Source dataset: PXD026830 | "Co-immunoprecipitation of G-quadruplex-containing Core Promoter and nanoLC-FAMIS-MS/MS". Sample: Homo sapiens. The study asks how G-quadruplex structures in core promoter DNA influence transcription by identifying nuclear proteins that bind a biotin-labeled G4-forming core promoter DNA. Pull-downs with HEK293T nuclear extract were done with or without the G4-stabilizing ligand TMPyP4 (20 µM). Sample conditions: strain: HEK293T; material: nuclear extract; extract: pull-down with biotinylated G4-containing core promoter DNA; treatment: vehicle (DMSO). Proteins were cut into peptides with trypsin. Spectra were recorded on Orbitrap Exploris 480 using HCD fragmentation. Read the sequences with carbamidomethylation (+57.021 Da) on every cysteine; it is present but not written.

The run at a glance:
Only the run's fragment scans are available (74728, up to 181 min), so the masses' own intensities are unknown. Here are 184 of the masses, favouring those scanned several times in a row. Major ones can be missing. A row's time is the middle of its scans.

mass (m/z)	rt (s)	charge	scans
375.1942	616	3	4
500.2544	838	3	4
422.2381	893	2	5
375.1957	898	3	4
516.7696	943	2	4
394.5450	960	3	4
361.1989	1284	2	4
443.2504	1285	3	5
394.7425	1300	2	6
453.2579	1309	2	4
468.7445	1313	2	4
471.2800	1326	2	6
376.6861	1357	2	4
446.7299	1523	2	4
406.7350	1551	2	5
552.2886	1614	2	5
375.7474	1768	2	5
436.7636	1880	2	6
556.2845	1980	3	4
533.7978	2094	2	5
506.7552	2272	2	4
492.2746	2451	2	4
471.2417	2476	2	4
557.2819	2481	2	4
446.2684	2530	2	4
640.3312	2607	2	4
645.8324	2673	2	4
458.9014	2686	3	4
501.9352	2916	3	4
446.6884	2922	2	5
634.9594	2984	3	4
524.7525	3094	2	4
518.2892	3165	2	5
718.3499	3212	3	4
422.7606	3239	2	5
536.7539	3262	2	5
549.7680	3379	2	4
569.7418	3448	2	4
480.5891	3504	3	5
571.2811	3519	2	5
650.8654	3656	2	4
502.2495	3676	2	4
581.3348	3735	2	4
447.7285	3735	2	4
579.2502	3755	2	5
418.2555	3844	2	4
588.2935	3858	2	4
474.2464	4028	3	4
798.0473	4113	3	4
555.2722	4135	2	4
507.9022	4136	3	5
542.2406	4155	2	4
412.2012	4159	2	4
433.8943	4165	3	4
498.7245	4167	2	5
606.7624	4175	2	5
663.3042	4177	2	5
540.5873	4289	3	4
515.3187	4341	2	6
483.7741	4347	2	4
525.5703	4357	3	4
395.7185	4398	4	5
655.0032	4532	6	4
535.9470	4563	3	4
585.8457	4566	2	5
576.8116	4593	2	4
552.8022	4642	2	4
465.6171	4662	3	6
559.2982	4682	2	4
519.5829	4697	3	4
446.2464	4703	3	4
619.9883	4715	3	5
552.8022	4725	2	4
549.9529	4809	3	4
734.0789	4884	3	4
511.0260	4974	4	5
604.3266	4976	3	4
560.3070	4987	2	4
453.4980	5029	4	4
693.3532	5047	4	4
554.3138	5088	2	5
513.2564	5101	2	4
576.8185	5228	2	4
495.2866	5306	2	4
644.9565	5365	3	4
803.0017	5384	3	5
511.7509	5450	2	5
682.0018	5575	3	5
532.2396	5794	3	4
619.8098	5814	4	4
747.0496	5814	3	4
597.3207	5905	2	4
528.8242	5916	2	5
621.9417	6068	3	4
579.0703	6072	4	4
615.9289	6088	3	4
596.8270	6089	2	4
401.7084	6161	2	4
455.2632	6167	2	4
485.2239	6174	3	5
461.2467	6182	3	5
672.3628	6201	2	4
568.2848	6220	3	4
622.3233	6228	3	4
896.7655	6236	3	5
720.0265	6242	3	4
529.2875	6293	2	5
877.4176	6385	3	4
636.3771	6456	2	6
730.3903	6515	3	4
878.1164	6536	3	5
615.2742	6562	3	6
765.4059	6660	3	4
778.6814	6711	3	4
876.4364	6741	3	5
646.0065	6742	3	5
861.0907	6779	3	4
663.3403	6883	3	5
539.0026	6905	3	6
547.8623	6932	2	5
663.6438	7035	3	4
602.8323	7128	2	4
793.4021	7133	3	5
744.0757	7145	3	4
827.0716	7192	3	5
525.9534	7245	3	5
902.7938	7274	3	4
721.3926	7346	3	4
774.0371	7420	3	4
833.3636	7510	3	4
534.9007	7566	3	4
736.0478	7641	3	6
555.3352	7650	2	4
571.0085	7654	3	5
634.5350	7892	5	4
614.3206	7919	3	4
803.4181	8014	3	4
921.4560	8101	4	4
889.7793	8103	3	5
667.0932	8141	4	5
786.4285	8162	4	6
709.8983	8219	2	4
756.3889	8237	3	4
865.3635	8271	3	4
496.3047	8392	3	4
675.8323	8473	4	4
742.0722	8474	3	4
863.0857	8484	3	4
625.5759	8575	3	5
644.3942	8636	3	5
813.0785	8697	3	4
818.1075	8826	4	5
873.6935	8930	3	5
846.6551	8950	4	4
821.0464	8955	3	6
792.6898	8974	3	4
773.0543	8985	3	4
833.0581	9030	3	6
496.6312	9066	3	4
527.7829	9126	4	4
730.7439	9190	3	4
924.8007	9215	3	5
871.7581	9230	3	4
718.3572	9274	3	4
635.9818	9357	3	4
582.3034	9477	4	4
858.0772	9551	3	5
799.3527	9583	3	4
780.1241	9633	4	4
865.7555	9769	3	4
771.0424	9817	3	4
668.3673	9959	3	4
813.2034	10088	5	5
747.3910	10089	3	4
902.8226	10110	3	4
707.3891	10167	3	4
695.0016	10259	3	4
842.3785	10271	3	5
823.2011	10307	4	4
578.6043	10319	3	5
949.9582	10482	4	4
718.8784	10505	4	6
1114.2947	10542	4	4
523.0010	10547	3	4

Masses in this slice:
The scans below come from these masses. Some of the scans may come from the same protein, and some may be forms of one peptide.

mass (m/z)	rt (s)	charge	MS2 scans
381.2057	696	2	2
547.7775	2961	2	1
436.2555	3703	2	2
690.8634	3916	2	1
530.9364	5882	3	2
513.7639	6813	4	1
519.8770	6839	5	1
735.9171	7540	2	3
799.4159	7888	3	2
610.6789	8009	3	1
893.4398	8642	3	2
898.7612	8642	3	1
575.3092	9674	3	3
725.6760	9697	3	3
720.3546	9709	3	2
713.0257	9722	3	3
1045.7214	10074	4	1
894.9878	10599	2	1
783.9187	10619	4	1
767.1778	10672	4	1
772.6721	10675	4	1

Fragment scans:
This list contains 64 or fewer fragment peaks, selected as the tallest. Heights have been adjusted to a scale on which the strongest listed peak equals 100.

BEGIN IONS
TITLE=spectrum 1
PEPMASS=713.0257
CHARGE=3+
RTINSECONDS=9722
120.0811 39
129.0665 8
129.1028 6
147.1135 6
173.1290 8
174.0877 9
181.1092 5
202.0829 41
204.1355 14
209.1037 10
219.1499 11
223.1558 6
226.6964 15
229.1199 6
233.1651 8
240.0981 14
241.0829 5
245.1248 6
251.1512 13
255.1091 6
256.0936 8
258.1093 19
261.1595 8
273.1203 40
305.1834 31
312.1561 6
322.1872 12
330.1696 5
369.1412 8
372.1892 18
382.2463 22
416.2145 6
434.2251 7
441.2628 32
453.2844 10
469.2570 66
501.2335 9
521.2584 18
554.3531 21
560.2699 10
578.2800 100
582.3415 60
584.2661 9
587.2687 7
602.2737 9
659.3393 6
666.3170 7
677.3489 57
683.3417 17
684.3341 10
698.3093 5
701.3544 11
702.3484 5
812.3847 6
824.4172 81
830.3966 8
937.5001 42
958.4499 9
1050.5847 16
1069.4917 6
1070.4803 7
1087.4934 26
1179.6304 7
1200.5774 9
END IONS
Matched peaks: y1+ 147.1135 | y2+ 204.1355 | y3+ 305.1834 | y4+ 434.2251 | y5+ 521.2584 | y6+ 578.2800 | y7+ 677.3489 | y8+ 824.4172 | y9+ 937.5001 | y9++ 469.2570 | y10+ 1050.5847 | y11+ 1179.6304 | b2+ 202.0829 | b3+ 273.1203 | b4+ 372.1892 | b5+ 501.2335 | b7+ 701.3544 | b8+ 830.3966 | b9+ 958.4499 | b10+ 1087.4934 | b11+ 1200.5774 | y1-H2O+ 129.1028 | y4-H2O+ 416.2145 | y4-NH3++ 209.1037 | y6-H2O+ 560.2699 | y7-H2O+ 659.3393 | y7-H2O++ 330.1696 | b3-H2O+ 255.1091 | b3-NH3+ 256.0936 | b6-H2O+ 584.2661 | b7-H2O+ 683.3417 | b8-H2O+ 812.3847 | b10-H2O+ 1069.4917 | a2+ 174.0877 | a3+ 245.1248 | internal-VE 229.1199 | internal-LF-CO 233.1651 | internal-EQ-H2O 240.0981 | internal-EQ 258.1093 | internal-LF 261.1595 | imm. F 120.0811
Best match: NSAVETVEQELLFVGSETGK, probability 0.99
From: Probable ATP-dependent RNA helicase DDX52 (DDX52, Q9Y2R4)

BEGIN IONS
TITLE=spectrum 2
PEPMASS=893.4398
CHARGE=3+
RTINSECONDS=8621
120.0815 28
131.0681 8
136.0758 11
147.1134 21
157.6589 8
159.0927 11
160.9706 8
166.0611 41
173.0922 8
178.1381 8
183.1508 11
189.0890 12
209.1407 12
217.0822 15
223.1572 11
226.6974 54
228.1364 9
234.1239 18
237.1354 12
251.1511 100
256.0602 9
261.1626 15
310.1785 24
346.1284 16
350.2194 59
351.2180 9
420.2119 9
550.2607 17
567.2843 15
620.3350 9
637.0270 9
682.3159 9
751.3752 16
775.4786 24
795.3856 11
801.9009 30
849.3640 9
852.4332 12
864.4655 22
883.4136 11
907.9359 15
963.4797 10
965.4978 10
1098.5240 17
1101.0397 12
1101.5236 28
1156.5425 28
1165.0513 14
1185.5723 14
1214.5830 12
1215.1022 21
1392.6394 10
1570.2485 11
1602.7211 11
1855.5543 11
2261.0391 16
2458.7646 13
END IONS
Matched peaks: y1+ 147.1134 | y2+ 310.1785 | y4+ 567.2843 | y5+ 682.3159 | y6+ 795.3856 | y15++ 907.9359 | y19++ 1101.0397 | y20++ 1165.0513 | y21++ 1214.5830 | b2+ 251.1511 | b3+ 350.2194 | b7+ 751.3752 | b8+ 864.4655 | b10+ 1098.5240 | y4-NH3+ 550.2607 | y20-NH3++ 1156.5425 | a2+ 223.1572 | internal-AT 173.0922 | internal-TD-CO 189.0890 | internal-HV-CO 209.1407 | internal-TD 217.0822 | internal-VQ 228.1364 | internal-HV 237.1354 | imm. F 120.0815 | imm. Y 136.0758
Best match: IHVQGTDLPDPIATFQQLDQEYK, carrying a sodium ion in place of a proton (+21.982 Da) at an undetermined site, probability 0.90
From: Probable ATP-dependent RNA helicase DDX52 (DDX52, Q9Y2R4)

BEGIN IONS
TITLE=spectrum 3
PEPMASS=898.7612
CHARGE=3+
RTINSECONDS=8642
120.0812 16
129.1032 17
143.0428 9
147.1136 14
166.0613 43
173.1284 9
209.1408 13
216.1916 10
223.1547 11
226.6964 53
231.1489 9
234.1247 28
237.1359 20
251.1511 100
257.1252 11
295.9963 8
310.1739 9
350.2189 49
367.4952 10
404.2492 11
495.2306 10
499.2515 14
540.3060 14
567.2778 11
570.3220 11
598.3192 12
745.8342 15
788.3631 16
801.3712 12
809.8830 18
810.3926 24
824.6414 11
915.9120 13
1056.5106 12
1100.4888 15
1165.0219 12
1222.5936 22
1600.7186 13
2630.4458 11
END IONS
Matched peaks: y1+ 147.1136 | y2+ 310.1739 | y4+ 567.2778 | y13++ 809.8830 | y15++ 915.9120 | y21++ 1222.5936 | b2+ 251.1511 | b3+ 350.2189 | y1-H2O+ 129.1032 | y13-H2O+ 1600.7186 | y13-NH3++ 801.3712 | y19-NH3++ 1100.4888 | a2+ 223.1547 | internal-HV-CO 209.1408 | internal-HV 237.1359 | internal-QQ 257.1252 | imm. F 120.0812
Best match: IHVQGTDLPDPIATFQQLDQEYK, carrying a potassium ion in place of a proton (+37.956 Da) at an undetermined site, probability 0.40
From: Probable ATP-dependent RNA helicase DDX52 (DDX52, Q9Y2R4), if the peptide is right

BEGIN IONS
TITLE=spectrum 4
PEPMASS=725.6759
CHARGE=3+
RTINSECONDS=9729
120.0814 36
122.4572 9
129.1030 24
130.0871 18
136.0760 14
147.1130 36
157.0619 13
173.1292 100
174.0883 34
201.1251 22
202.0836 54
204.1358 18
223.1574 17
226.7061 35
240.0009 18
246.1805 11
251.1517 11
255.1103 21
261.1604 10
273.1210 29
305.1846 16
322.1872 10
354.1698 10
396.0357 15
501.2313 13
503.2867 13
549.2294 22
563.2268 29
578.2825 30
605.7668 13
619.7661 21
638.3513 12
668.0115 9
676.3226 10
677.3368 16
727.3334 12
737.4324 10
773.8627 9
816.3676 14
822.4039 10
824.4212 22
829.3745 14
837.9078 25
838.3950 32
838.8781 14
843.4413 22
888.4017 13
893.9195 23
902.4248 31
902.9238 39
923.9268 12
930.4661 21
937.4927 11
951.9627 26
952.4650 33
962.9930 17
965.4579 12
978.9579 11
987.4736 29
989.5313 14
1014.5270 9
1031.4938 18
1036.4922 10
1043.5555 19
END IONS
Compared with scan 1, this peptide measures about 37.95 Da heavier. The peaks in common include that scan's b3+, b5+, y1+, y2+, y3+, y6+, y8+ and y9+.
Matched peaks: y1+ 147.1130 | y2+ 204.1358 | y3+ 305.1846 | y6+ 578.2825 | y8+ 824.4212 | y9+ 937.4927 | y15++ 837.9078 | y16++ 902.4248 | y17++ 951.9627 | y18++ 987.4736 | b2+ 202.0836 | b3+ 273.1210 | b5+ 501.2313 | y1-H2O+ 129.1030 | y1-NH3+ 130.0871 | y16-NH3++ 893.9195 | y18-NH3++ 978.9579 | b3-H2O+ 255.1103 | a2+ 174.0883 | internal-ELLF 503.2867 | imm. F 120.0814 | y16++ iso1 902.9238 | y17++ iso1 952.4650
Best match: NSAVETVEQELLFVGSETGK with a calcium ion in place of two protons (+37.947 Da) (unlocalised), probability 0.90
From: Probable ATP-dependent RNA helicase DDX52 (DDX52, Q9Y2R4)

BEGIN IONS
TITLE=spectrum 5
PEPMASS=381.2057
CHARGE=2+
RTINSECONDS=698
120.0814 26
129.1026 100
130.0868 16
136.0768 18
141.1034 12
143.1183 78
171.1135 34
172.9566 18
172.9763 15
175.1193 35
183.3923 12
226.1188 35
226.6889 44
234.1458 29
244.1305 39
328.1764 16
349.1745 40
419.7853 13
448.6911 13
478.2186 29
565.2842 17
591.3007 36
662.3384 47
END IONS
Matched peaks: y2+ 234.1458 | y3+ 349.1745 | y4+ 478.2186 | y5+ 591.3007 | y6+ 662.3384 | b2+ 171.1135 | a2+ 143.1183 | internal-DK 244.1305
Best match: VALEDKS, probability 0.99
From: Probable ATP-dependent RNA helicase DDX52 (DDX52, Q9Y2R4)

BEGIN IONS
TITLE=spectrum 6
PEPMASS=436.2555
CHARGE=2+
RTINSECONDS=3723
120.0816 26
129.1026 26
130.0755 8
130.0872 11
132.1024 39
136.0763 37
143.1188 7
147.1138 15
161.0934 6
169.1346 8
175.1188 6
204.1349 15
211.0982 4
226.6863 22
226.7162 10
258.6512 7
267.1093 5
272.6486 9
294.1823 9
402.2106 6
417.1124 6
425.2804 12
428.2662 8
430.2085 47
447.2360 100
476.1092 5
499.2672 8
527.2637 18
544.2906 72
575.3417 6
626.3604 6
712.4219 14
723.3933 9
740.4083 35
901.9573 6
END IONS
Matched peaks: y1+ 132.1024 | y4+ 425.2804 | b4+ 447.2360 | b5+ 544.2906 | b5++ 272.6486 | b7+ 740.4083 | b4-NH3+ 430.2085 | b5-NH3+ 527.2637 | b7-NH3+ 723.3933 | a7+ 712.4219 | internal-PPV 294.1823 | imm. F 120.0816
Best match: KGFNPPVL, probability 0.40
From: Probable ATP-dependent RNA helicase DDX52 (DDX52, Q9Y2R4), if the peptide is right

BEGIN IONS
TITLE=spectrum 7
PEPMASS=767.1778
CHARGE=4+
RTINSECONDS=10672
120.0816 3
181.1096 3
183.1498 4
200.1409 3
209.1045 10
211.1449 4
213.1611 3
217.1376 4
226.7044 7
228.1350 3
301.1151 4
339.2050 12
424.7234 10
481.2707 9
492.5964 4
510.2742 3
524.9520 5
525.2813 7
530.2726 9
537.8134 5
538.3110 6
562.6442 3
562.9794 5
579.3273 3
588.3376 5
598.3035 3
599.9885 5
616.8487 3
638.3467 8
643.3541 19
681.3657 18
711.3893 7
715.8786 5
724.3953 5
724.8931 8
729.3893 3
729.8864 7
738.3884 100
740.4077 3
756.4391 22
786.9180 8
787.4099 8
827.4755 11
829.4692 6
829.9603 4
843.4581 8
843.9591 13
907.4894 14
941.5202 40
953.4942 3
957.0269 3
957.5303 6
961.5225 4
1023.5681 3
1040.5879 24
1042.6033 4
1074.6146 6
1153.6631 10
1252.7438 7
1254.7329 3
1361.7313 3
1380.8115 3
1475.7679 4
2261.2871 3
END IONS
Matched peaks: y5+ 530.2726 | y6+ 643.3541 | y7+ 756.4391 | y8+ 827.4755 | y9+ 941.5202 | y10+ 1040.5879 | y11+ 1153.6631 | y12+ 1252.7438 | y13+ 1380.8115 | b2+ 209.1045 | b5+ 598.3035 | b6+ 711.3893 | b7++ 424.7234 | b8+ 961.5225 | b8++ 481.2707 | b9+ 1074.6146 | b9++ 537.8134 | b10++ 588.3376 | b11++ 616.8487 | b12+ 1361.7313 | b12++ 681.3657 | b13+ 1475.7679 | b13++ 738.3884 | b13+++ 492.5964 | b14++ 786.9180 | b14+++ 524.9520 | b15++ 843.4581 | b15+++ 562.6442 | b16++ 907.4894 | b17++ 957.0269 | b17+++ 638.3467 | y10-NH3+ 1023.5681 | b10-H2O++ 579.3273 | b13-H2O++ 729.3893 | b13-NH3++ 729.8864 | a2+ 181.1096 | internal-PL-CO 183.1498 | internal-QV-CO 200.1409 | internal-PL 211.1449 | internal-VL 213.1611 | internal-QV 228.1350 | internal-GEN 301.1151 | internal-PLQ 339.2050 | imm. F 120.0816 | b14+++ iso1 525.2813 | b9++ iso1 538.3110 | b15+++ iso1 562.9794 | b15++ iso1 843.9591 | b17++ iso1 957.5303
Best match: HAFEIIHLLTGENPLQVLVNAIINSGPR, probability 0.99
From: Small ribosomal subunit protein uS7 (RPS5, P46782)

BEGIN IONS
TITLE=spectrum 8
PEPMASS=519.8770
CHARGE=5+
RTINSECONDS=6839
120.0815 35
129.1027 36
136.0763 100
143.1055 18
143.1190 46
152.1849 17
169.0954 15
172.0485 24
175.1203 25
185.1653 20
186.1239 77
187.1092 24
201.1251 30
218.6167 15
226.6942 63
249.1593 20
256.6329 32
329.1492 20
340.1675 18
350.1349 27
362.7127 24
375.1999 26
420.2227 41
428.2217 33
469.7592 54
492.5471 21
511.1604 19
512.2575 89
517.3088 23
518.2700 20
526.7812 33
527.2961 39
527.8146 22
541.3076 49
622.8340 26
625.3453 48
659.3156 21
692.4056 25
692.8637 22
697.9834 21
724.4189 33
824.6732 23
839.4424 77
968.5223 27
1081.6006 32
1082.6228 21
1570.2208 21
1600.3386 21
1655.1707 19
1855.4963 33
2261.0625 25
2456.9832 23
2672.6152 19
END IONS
Matched peaks: y1+ 175.1203 | y3+ 375.1999 | y4+ 512.2575 | y4++ 256.6329 | y5+ 625.3453 | y6+ 724.4189 | y6++ 362.7127 | y7+ 839.4424 | y7++ 420.2227 | y8++ 469.7592 | y9++ 526.7812 | b7++ 428.2217 | b8+ 968.5223 | b9+ 1081.6006 | b9++ 541.3076 | b10++ 622.8340 | y9-NH3++ 518.2700 | internal-NVD 329.1492 | internal-YEG 350.1349 | imm. F 120.0815 | imm. Y 136.0763
Best match: AKELFHELIYEGINVDVIHAER, probability 0.98
From: Probable ATP-dependent RNA helicase DDX52 (DDX52, Q9Y2R4)

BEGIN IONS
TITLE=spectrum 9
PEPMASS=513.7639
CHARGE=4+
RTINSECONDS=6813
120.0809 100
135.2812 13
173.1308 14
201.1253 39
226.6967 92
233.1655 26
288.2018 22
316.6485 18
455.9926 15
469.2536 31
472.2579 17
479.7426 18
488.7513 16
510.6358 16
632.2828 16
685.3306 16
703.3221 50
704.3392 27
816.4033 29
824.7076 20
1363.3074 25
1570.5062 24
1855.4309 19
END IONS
Matched peaks: y4+ 472.2579 | y5+ 632.2828 | y5++ 316.6485 | y6+ 703.3221 | y7+ 816.4033 | b9++ 488.7513 | b9-H2O++ 479.7426 | imm. F 120.0809
Best match: TGFRDQLASIFLACTSHK, probability 0.90
From: Probable ATP-dependent RNA helicase DDX52 (DDX52, Q9Y2R4)

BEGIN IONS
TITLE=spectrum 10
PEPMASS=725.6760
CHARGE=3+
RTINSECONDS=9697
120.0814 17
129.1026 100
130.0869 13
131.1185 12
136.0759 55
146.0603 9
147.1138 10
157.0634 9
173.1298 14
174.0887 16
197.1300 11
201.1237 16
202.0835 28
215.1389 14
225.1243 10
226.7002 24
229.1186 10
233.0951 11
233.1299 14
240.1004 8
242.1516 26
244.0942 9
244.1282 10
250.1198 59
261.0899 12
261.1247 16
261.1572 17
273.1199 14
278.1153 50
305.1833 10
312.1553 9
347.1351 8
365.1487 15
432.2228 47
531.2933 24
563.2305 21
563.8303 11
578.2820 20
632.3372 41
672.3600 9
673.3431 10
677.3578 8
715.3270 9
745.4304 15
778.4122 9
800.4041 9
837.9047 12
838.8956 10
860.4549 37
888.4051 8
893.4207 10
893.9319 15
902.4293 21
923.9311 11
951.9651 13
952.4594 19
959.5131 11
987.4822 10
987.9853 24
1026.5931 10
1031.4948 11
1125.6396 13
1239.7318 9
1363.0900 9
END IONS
Matched peaks: y1+ 147.1138 | y3+ 305.1833 | y6+ 578.2820 | y7+ 677.3578 | y15++ 837.9047 | y16++ 902.4293 | y17++ 951.9651 | y18++ 987.4822 | b2+ 202.0835 | b3+ 273.1199 | y1-H2O+ 129.1026 | y1-NH3+ 130.0869 | y16-H2O++ 893.4207 | a2+ 174.0887 | imm. F 120.0814 | y17++ iso1 952.4594
Best match: NSAVETVEQELLFVGSETGK and a calcium ion in place of two protons (+37.947 Da), position not fixed by the fragments, probability 0.40
From: Probable ATP-dependent RNA helicase DDX52 (DDX52, Q9Y2R4), if the peptide is right

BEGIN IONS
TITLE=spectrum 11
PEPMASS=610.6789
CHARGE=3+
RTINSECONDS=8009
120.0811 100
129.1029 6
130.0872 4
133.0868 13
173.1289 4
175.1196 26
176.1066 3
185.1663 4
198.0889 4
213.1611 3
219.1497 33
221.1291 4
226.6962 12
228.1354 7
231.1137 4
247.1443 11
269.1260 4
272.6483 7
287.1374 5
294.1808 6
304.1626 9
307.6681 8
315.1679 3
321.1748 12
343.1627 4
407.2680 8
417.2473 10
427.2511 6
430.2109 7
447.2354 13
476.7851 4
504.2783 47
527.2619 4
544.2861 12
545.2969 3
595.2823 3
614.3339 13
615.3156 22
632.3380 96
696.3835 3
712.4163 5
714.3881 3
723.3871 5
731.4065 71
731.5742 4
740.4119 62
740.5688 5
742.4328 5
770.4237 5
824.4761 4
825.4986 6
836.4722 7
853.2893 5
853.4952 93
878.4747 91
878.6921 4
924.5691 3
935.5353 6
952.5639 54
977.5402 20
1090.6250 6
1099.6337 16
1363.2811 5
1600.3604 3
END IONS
Matched peaks: y1+ 175.1196 | y2+ 304.1626 | y3+ 417.2473 | y4+ 504.2783 | y5+ 632.3380 | y6+ 731.4065 | y7+ 878.4747 | y8+ 977.5402 | y9+ 1090.6250 | b4+ 447.2354 | b5+ 544.2861 | b5++ 272.6483 | b6++ 321.1748 | b7+ 740.4119 | b8+ 853.4952 | b8++ 427.2511 | b9+ 952.5639 | b9++ 476.7851 | b10+ 1099.6337 | y2-NH3+ 287.1374 | y5-NH3+ 615.3156 | y5-H2O++ 307.6681 | b4-NH3+ 430.2109 | b5-NH3+ 527.2619 | b7-NH3+ 723.3871 | b8-NH3+ 836.4722 | b9-NH3+ 935.5353 | a7+ 712.4163 | a8+ 825.4986 | a9+ 924.5691 | internal-VL-CO 185.1663 | internal-VL 213.1611 | internal-VF-CO 219.1497 | internal-VQ 228.1354 | internal-VF 247.1443 | internal-PPV 294.1808 | internal-VQS 315.1679 | internal-PPVL 407.2680 | imm. F 120.0811
Best match: KGFNPPVLVFVQSIER, probability 0.99
From: Probable ATP-dependent RNA helicase DDX52 (DDX52, Q9Y2R4)

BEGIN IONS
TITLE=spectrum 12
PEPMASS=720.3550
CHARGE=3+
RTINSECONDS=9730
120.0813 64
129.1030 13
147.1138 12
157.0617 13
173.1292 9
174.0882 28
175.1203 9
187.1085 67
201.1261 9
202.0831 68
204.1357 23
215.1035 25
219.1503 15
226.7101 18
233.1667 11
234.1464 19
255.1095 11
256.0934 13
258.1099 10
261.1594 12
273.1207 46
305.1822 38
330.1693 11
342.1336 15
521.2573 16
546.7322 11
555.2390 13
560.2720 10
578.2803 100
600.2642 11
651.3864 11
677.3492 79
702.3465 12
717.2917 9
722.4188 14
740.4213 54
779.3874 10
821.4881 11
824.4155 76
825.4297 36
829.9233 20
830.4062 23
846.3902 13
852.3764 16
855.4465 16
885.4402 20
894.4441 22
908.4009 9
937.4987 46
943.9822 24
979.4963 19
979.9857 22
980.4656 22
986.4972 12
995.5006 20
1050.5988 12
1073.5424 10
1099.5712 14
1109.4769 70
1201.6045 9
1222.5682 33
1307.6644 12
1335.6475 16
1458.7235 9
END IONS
Relative to scan 1, the neutral mass is about 21.99 Da heavier. The peaks in common include that scan's y2+, y3+, y5+, y6+, y7+, y8+, y9+ and y10+. Shifted by that mass: scan 1's b8+ to 852.3764, b10+ to 1109.4769, b11+ to 1222.5682.
Matched peaks: y1+ 147.1138 | y2+ 204.1357 | y3+ 305.1822 | y5+ 521.2573 | y6+ 578.2803 | y7+ 677.3492 | y8+ 824.4155 | y9+ 937.4987 | y10+ 1050.5988 | y13+ 1458.7235 | y14++ 779.3874 | y15++ 829.9233 | y16++ 894.4441 | y17++ 943.9822 | y18++ 979.4963 | b2+ 202.0831 | b3+ 273.1207 | b8+ 852.3764 | b10+ 1109.4769 | b11+ 1222.5682 | b12+ 1335.6475 | y1-H2O+ 129.1030 | y2-NH3+ 187.1085 | y6-H2O+ 560.2720 | y7-H2O++ 330.1693 | y16-H2O++ 885.4402 | b3-H2O+ 255.1095 | b3-NH3+ 256.0934 | a2+ 174.0882 | internal-TV-CO 173.1292 | internal-TV 201.1261 | internal-LF-CO 233.1667 | internal-QE 258.1099 | internal-LF 261.1594 | imm. F 120.0813
Best match: NSAVETVEQELLFVGSETGK with a sodium ion in place of a proton (+21.982 Da); the site is not settled, probability 0.90
From: Probable ATP-dependent RNA helicase DDX52 (DDX52, Q9Y2R4)

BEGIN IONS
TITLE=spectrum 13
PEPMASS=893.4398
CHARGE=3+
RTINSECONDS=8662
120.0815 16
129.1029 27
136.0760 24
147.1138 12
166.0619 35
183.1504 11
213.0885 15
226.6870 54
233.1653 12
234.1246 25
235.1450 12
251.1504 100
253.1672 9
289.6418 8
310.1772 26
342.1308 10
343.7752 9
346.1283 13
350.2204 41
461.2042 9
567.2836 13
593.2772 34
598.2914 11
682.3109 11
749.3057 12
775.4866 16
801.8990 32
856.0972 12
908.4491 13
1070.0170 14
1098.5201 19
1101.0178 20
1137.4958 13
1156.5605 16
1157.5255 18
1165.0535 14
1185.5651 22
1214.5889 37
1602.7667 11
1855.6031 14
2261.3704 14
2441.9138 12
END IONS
Matched peaks: y1+ 147.1138 | y2+ 310.1772 | y4+ 567.2836 | y5+ 682.3109 | y19++ 1101.0178 | y20++ 1165.0535 | y21++ 1214.5889 | b2+ 251.1504 | b3+ 350.2204 | b10+ 1098.5201 | b11++ 598.2914 | y1-H2O+ 129.1029 | internal-PD 213.0885 | imm. F 120.0815 | imm. Y 136.0760
Best match: IHVQGTDLPDPIATFQQLDQEYK, carrying a sodium ion in place of a proton (+21.982 Da) at an undetermined site, probability 0.40
From: Probable ATP-dependent RNA helicase DDX52 (DDX52, Q9Y2R4), if the peptide is right

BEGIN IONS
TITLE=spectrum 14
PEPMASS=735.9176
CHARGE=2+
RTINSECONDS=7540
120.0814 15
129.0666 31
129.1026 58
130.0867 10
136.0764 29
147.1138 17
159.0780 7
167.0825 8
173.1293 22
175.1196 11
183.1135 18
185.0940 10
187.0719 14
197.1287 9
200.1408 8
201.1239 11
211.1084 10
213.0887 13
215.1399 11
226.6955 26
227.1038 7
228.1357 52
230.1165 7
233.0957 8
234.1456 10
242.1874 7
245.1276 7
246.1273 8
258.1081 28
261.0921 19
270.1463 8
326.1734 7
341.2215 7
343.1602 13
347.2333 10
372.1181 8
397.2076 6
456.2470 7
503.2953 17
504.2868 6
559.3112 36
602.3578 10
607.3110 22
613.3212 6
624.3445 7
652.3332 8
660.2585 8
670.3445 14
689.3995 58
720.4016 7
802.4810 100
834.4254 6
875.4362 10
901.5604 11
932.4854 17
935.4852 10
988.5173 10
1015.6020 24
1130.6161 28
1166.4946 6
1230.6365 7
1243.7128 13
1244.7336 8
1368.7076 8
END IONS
Matched peaks: y1+ 175.1196 | y5+ 503.2953 | y6+ 602.3578 | y7+ 689.3995 | y8+ 802.4810 | y9+ 901.5604 | y10+ 1015.6020 | y11+ 1130.6161 | y12+ 1243.7128 | b2+ 228.1357 | b3+ 341.2215 | b4+ 456.2470 | b2-NH3+ 211.1084 | b6-NH3+ 652.3332 | a2+ 200.1408 | internal-NLD 343.1602
Best match: LNLDNVISVSIGAR, probability 0.99
From: Probable ATP-dependent RNA helicase DDX52 (DDX52, Q9Y2R4)

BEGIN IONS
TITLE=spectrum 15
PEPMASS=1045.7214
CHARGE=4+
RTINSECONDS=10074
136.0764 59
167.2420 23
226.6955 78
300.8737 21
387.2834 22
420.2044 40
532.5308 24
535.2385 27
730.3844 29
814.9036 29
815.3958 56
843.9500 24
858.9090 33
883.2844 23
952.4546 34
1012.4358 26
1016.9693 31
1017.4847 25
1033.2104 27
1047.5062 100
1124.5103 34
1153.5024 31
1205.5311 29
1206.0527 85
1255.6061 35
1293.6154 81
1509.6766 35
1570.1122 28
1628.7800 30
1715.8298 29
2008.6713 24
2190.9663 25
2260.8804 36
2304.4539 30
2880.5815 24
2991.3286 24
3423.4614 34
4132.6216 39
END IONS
Matched peaks: y4+ 420.2044 | y5+ 535.2385 | y9+ 1012.4358 | y12+ 1293.6154 | y15+ 1628.7800 | y15++ 814.9036 | y16+ 1715.8298 | y18++ 1016.9693 | y21++ 1205.5311 | b6+ 730.3844 | imm. Y 136.0764
Best match: NNKPLYSFEDNADYVYDVMWSPTHPALFACVDGMGR, probability 0.90
From: Cytoplasmic dynein 1 intermediate chain 2 (DYNC1I2, Q13409)

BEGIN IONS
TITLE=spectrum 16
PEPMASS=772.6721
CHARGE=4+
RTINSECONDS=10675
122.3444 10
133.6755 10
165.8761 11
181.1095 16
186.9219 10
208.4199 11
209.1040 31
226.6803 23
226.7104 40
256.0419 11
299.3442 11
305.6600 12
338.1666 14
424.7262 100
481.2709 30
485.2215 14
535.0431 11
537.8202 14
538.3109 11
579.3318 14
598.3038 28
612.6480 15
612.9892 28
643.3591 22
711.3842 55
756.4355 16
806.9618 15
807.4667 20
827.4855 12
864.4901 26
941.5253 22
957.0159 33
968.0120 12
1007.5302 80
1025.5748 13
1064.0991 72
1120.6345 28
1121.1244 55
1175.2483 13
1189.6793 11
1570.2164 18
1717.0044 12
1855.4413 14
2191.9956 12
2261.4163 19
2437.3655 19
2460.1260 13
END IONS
Compared with scan 7, the neutral mass is about 21.98 Da heavier. The peaks in common include scan 7's b6+, b7++, b8++, b9++, y6+, y7+, y8+ and y9+. Moved by the same mass, divided by the ion's charge: scan 7's b17++ to 968.0120.
Matched peaks: y6+ 643.3591 | y7+ 756.4355 | y8+ 827.4855 | y9+ 941.5253 | y18++ 957.0159 | y19++ 1007.5302 | y20++ 1064.0991 | y21++ 1120.6345 | b2+ 209.1040 | b4+ 485.2215 | b5+ 598.3038 | b6+ 711.3842 | b7++ 424.7262 | b8++ 481.2709 | b9++ 537.8202 | b16+++ 612.6480 | b17++ 968.0120 | b3-H2O+ 338.1666 | b10-H2O++ 579.3318 | a2+ 181.1095
Best match: HAFEIIHLLTGENPLQVLVNAIINSGPR + a sodium ion in place of a proton (+21.982 Da) (site open), probability 0.90
From: Small ribosomal subunit protein uS7 (RPS5, P46782)

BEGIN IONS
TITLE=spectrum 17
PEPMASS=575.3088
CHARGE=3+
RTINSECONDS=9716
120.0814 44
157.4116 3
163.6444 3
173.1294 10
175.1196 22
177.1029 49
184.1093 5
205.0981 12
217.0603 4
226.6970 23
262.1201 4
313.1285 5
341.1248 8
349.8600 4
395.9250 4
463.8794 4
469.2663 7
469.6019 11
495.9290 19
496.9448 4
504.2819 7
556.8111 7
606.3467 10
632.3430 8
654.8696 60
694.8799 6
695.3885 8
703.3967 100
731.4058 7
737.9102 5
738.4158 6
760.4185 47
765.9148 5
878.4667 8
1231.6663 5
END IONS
Matched peaks: no ion series assigned
Best match: none found

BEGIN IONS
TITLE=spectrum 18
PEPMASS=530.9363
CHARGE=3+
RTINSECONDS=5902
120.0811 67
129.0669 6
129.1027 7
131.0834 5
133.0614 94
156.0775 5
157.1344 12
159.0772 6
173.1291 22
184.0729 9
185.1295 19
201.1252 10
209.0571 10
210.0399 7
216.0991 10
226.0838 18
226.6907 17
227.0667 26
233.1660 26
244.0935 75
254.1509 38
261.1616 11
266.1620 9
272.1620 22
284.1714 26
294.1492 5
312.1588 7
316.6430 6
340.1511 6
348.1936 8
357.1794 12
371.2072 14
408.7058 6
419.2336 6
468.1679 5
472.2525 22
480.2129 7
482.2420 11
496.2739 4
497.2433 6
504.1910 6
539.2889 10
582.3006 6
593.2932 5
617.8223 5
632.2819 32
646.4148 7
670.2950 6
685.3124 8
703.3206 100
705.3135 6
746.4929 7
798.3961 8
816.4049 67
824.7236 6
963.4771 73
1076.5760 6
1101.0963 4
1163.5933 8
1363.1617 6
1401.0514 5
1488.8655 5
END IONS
Against scan 9, this peptide measures about 461.24 Da lighter. Shared peaks include that scan's y4+, y5+, y5++, y6+ and y7+.
Matched peaks: y2+ 284.1714 | y3+ 371.2072 | y4+ 472.2525 | y5+ 632.2819 | y5++ 316.6430 | y6+ 703.3206 | y7+ 816.4049 | y7++ 408.7058 | y8+ 963.4771 | y8++ 482.2420 | y10+ 1163.5933 | y10++ 582.3006 | y11++ 617.8223 | b2+ 244.0935 | b3+ 357.1794 | y1-H2O+ 129.1027 | y2-H2O+ 266.1620 | y6-H2O+ 685.3124 | y7-H2O+ 798.3961 | b2-H2O+ 226.0838 | b2-NH3+ 227.0667 | b3-NH3+ 340.1511 | b5-H2O+ 497.2433 | a2+ 216.0991 | internal-AS-CO 131.0834 | internal-LA-CO 157.1344 | internal-AS 159.0772 | internal-SI-CO 173.1291 | internal-LA 185.1295 | internal-SI 201.1252 | internal-IF-CO 233.1660 | internal-LAS-H2O 254.1509 | internal-IF 261.1616 | internal-LAS 272.1620 | internal-SIF 348.1936 | internal-ASIF 419.2336 | imm. F 120.0811
Best match: DQLASIFLACTSHK, probability 0.99
From: Probable ATP-dependent RNA helicase DDX52 (DDX52, Q9Y2R4)

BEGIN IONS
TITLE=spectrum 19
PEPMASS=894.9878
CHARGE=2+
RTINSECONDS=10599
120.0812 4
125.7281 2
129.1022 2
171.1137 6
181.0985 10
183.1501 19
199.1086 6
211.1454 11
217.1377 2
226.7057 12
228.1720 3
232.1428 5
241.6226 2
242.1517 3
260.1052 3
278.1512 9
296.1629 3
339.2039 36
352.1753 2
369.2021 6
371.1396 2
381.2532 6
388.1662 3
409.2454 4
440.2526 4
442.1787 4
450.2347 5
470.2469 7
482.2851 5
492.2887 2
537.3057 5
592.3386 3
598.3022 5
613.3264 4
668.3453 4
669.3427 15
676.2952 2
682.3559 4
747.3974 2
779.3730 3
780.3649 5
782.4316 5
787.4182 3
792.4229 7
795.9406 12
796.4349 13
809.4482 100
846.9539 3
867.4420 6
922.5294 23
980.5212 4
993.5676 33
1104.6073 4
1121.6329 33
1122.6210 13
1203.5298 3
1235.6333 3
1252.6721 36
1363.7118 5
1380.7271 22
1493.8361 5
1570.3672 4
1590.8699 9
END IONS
Matched peaks: y2+ 232.1428 | y3+ 369.2021 | y4+ 482.2851 | y5+ 613.3264 | y7+ 809.4482 | y8+ 922.5294 | y9+ 993.5676 | y10+ 1121.6329 | y11+ 1252.6721 | y12+ 1380.7271 | y14+ 1590.8699 | y14++ 795.9406 | b2+ 199.1086 | b3+ 296.1629 | b4+ 409.2454 | b5+ 537.3057 | b6+ 668.3453 | b8+ 867.4420 | b9+ 980.5212 | y3-NH3+ 352.1753 | y7-NH3+ 792.4229 | y10-NH3+ 1104.6073 | y11-NH3+ 1235.6333 | y12-NH3+ 1363.7118 | y12-NH3++ 682.3559 | y14-NH3++ 787.4182 | b2-H2O+ 181.0985 | b3-H2O+ 278.1512 | b7-NH3+ 779.3730 | a2+ 171.1137 | a4+ 381.2532 | internal-PI-CO 183.1501 | internal-PI 211.1454 | internal-IQ 242.1517 | internal-QM 260.1052 | internal-PIQ 339.2039 | internal-QMQ 388.1662 | internal-TPIQ 440.2526 | internal-PIQM 470.2469 | internal-PIQMQ 598.3022 | internal-PIQMQA 669.3427
Best match: PTPIQMQAIPVMLHGR, probability 0.99
From: Probable ATP-dependent RNA helicase DDX52 (DDX52, Q9Y2R4)

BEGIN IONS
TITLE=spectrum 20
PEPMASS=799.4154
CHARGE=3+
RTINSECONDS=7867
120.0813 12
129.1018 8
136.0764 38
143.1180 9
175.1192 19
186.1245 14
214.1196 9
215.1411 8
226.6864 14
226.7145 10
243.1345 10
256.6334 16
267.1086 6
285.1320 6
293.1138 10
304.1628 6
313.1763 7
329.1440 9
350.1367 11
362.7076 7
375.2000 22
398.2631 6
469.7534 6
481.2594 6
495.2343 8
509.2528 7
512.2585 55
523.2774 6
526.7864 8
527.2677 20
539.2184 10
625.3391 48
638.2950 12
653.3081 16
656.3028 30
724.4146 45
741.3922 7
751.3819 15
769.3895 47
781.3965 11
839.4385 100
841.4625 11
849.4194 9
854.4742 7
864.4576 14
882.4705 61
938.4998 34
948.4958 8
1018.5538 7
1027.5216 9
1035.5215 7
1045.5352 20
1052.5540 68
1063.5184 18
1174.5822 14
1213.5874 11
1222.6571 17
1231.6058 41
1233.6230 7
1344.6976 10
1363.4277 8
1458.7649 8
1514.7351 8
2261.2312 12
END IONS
Relative to scan 8, the neutral mass is about 199.12 Da lighter. Shared peaks include scan 8's y4+, y4++, y5+, y6+, y6++, y7+, y8++ and y9++. Shifted by that mass, divided by the ion's charge: scan 8's b8+ to 769.3895 (b6+ here), b9+ to 882.4705 (b7+ here), b10++ to 523.2774 (b8++ here).
Matched peaks: y1+ 175.1192 | y2+ 304.1628 | y3+ 375.2000 | y4+ 512.2585 | y4++ 256.6334 | y5+ 625.3391 | y5++ 313.1763 | y6+ 724.4146 | y6++ 362.7076 | y7+ 839.4385 | y8+ 938.4998 | y8++ 469.7534 | y9+ 1052.5540 | y9++ 526.7864 | y11+ 1222.6571 | y13+ 1514.7351 | b2+ 243.1345 | b4+ 527.2677 | b5+ 656.3028 | b6+ 769.3895 | b7+ 882.4705 | b8+ 1045.5352 | b8++ 523.2774 | b9+ 1174.5822 | b10+ 1231.6058 | b11+ 1344.6976 | y4-NH3+ 495.2343 | y9-NH3+ 1035.5215 | b4-H2O+ 509.2528 | b5-H2O+ 638.2950 | b6-H2O+ 751.3819 | b7-H2O+ 864.4576 | b8-H2O+ 1027.5216 | b10-H2O+ 1213.5874 | a2+ 215.1411 | a6+ 741.3922 | a7+ 854.4742 | internal-NV-CO 186.1245 | internal-NV 214.1196 | internal-HE 267.1086 | internal-YE 293.1138 | internal-NVD 329.1440 | internal-YEG 350.1367 | imm. F 120.0813 | imm. Y 136.0764
Best match: ELFHELIYEGINVDVIHAER, probability 0.99
From: Probable ATP-dependent RNA helicase DDX52 (DDX52, Q9Y2R4)

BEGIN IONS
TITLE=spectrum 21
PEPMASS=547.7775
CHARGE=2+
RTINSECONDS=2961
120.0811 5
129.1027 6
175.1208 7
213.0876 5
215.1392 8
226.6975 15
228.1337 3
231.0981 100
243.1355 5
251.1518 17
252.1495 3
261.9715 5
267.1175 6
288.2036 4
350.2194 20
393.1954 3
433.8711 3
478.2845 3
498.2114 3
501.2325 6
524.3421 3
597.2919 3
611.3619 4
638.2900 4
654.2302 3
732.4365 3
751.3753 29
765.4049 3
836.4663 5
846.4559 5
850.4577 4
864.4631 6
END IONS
Compared with scan 2, this peptide measures about 1583.76 Da lighter. The peaks in common include that scan's b2+, b3+, b7+ and b8+.
Matched peaks: y2+ 231.0981 | b2+ 251.1518 | b3+ 350.2194 | b4+ 478.2845 | b7+ 751.3753 | b8+ 864.4631 | y2-H2O+ 213.0876 | b8-H2O+ 846.4559 | a8+ 836.4663 | internal-VQ 228.1337
Best match: IHVQGTDLPD, probability 0.99
From: Probable ATP-dependent RNA helicase DDX52 (DDX52, Q9Y2R4)

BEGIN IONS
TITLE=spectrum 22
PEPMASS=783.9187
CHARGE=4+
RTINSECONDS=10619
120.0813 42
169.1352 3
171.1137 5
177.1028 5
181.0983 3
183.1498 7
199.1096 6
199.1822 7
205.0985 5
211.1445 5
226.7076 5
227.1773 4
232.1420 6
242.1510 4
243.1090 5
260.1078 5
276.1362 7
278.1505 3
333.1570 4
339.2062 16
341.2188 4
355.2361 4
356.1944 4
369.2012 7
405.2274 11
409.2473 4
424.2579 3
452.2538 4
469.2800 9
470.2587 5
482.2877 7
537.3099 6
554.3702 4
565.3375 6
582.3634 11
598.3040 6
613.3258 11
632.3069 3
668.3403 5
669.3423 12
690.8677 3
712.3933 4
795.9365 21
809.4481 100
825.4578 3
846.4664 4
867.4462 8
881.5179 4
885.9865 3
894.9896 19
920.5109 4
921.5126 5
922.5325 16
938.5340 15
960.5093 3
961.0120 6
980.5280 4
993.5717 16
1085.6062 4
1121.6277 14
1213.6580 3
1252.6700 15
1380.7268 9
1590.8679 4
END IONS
Relative to scan 19, the neutral mass is about 1343.68 Da heavier. The peaks in common include scan 19's y7+, y8+, y9+, y10+, y11+, y12+, y14+ and y14++.
Matched peaks: y2+ 232.1420 | y3+ 369.2012 | y4+ 482.2877 | y5+ 613.3258 | y6+ 712.3933 | y7+ 809.4481 | y7++ 405.2274 | y8+ 922.5325 | y9+ 993.5717 | y10+ 1121.6277 | y11+ 1252.6700 | y12+ 1380.7268 | y12++ 690.8677 | y14+ 1590.8679 | y14++ 795.9365 | y15++ 846.4664 | y16++ 894.9896 | y17++ 960.5093 | b2+ 227.1773 | b3+ 355.2361 | b4+ 469.2800 | b5+ 582.3634 | b8+ 881.5179 | b9+ 938.5340 | b10+ 1085.6062 | b11+ 1213.6580 | y16-H2O++ 885.9865 | b4-NH3+ 452.2538 | b5-NH3+ 565.3375 | b9-NH3+ 921.5126 | a2+ 199.1822 | a5+ 554.3702 | internal-PT-CO 171.1137 | internal-GF-CO 177.1028 | internal-PT-H2O 181.0983 | internal-PI-CO 183.1498 | internal-PT 199.1096 | internal-GF 205.0985 | internal-PI 211.1445 | internal-LQ 242.1510 | internal-QN 243.1090 | internal-QM 260.1078 | internal-FQ 276.1362 | internal-GFQ 333.1570 | internal-PIQ 339.2062 | internal-NIL 341.2188 | internal-LQN 356.1944 | internal-PTPI 409.2473 | internal-PIQMQ 598.3040 | internal-PIQMQA 669.3423 | imm. F 120.0813 | y17++ iso1 961.0120
Best match: LLQNILDAGFQMPTPIQMQAIPVMLHGR, probability 0.99
From: Probable ATP-dependent RNA helicase DDX52 (DDX52, Q9Y2R4)

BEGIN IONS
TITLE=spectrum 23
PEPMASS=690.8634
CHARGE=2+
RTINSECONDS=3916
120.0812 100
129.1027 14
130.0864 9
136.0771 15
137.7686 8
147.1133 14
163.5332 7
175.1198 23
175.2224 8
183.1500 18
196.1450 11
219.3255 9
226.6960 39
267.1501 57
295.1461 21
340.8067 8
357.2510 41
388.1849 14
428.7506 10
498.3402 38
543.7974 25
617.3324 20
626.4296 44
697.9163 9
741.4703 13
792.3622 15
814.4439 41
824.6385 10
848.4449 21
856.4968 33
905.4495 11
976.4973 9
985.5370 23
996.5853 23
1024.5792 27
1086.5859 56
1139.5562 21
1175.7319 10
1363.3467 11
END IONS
Matched peaks: y1+ 175.1198 | y4+ 498.3402 | y6+ 741.4703 | y7+ 856.4968 | y7++ 428.7506 | y8+ 985.5370 | y9+ 1086.5859 | y9++ 543.7974 | y10++ 617.3324 | b2+ 295.1461 | a2+ 267.1501 | imm. F 120.0812
Best match: FFTEDDKPLLR, probability 0.99
From: Probable ATP-dependent RNA helicase DDX52 (DDX52, Q9Y2R4)

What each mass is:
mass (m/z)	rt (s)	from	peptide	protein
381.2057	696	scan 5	VALEDKS	DDX52
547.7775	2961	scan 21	IHVQGTDLPD	DDX52
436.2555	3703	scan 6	KGFNPPVL (only a guess)	DDX52, if the peptide is right
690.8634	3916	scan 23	FFTEDDKPLLR	DDX52
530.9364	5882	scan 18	DQLASIFLACTSHK	DDX52
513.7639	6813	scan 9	TGFRDQLASIFLACTSHK	DDX52
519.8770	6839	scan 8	AKELFHELIYEGINVDVIHAER	DDX52
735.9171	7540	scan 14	LNLDNVISVSIGAR	DDX52
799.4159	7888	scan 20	ELFHELIYEGINVDVIHAER	DDX52
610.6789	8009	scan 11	KGFNPPVLVFVQSIER	DDX52
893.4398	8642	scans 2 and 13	IHVQGTDLPDPIATFQQLDQEYK with a sodium ion in place of a proton (+21.982 Da) (unlocalised)	DDX52
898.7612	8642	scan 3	IHVQGTDLPDPIATFQQLDQEYK plus a potassium ion in place of a proton (+37.956 Da), site not determined (only a guess)	DDX52, if the peptide is right
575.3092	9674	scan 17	unassigned	-
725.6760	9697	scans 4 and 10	NSAVETVEQELLFVGSETGK with a calcium ion in place of two protons (+37.947 Da) (unlocalised)	DDX52
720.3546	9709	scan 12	NSAVETVEQELLFVGSETGK + a sodium ion in place of a proton (+21.982 Da) (site open)	DDX52
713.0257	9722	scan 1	NSAVETVEQELLFVGSETGK	DDX52
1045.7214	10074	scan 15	NNKPLYSFEDNADYVYDVMWSPTHPALFACVDGMGR	DYNC1I2
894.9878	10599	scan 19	PTPIQMQAIPVMLHGR	DDX52
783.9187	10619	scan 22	LLQNILDAGFQMPTPIQMQAIPVMLHGR	DDX52
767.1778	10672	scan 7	HAFEIIHLLTGENPLQVLVNAIINSGPR	RPS5
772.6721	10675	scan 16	HAFEIIHLLTGENPLQVLVNAIINSGPR with a sodium ion in place of a proton (+21.982 Da); the site is not settled	RPS5

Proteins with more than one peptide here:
- Scans 1, 2, 4, 5, 8, 9, 11, 12, 14, 18, 19, 20, 21, 22 and 23: 13 peptides of Probable ATP-dependent RNA helicase DDX52 (DDX52, Q9Y2R4). These scans cover residues 149-171, 176-203, 329-346, 366-399, 409-446, 515-525 and 593-599 of its 599 residues. Scans 3, 6, 10 and 13 may belong here too.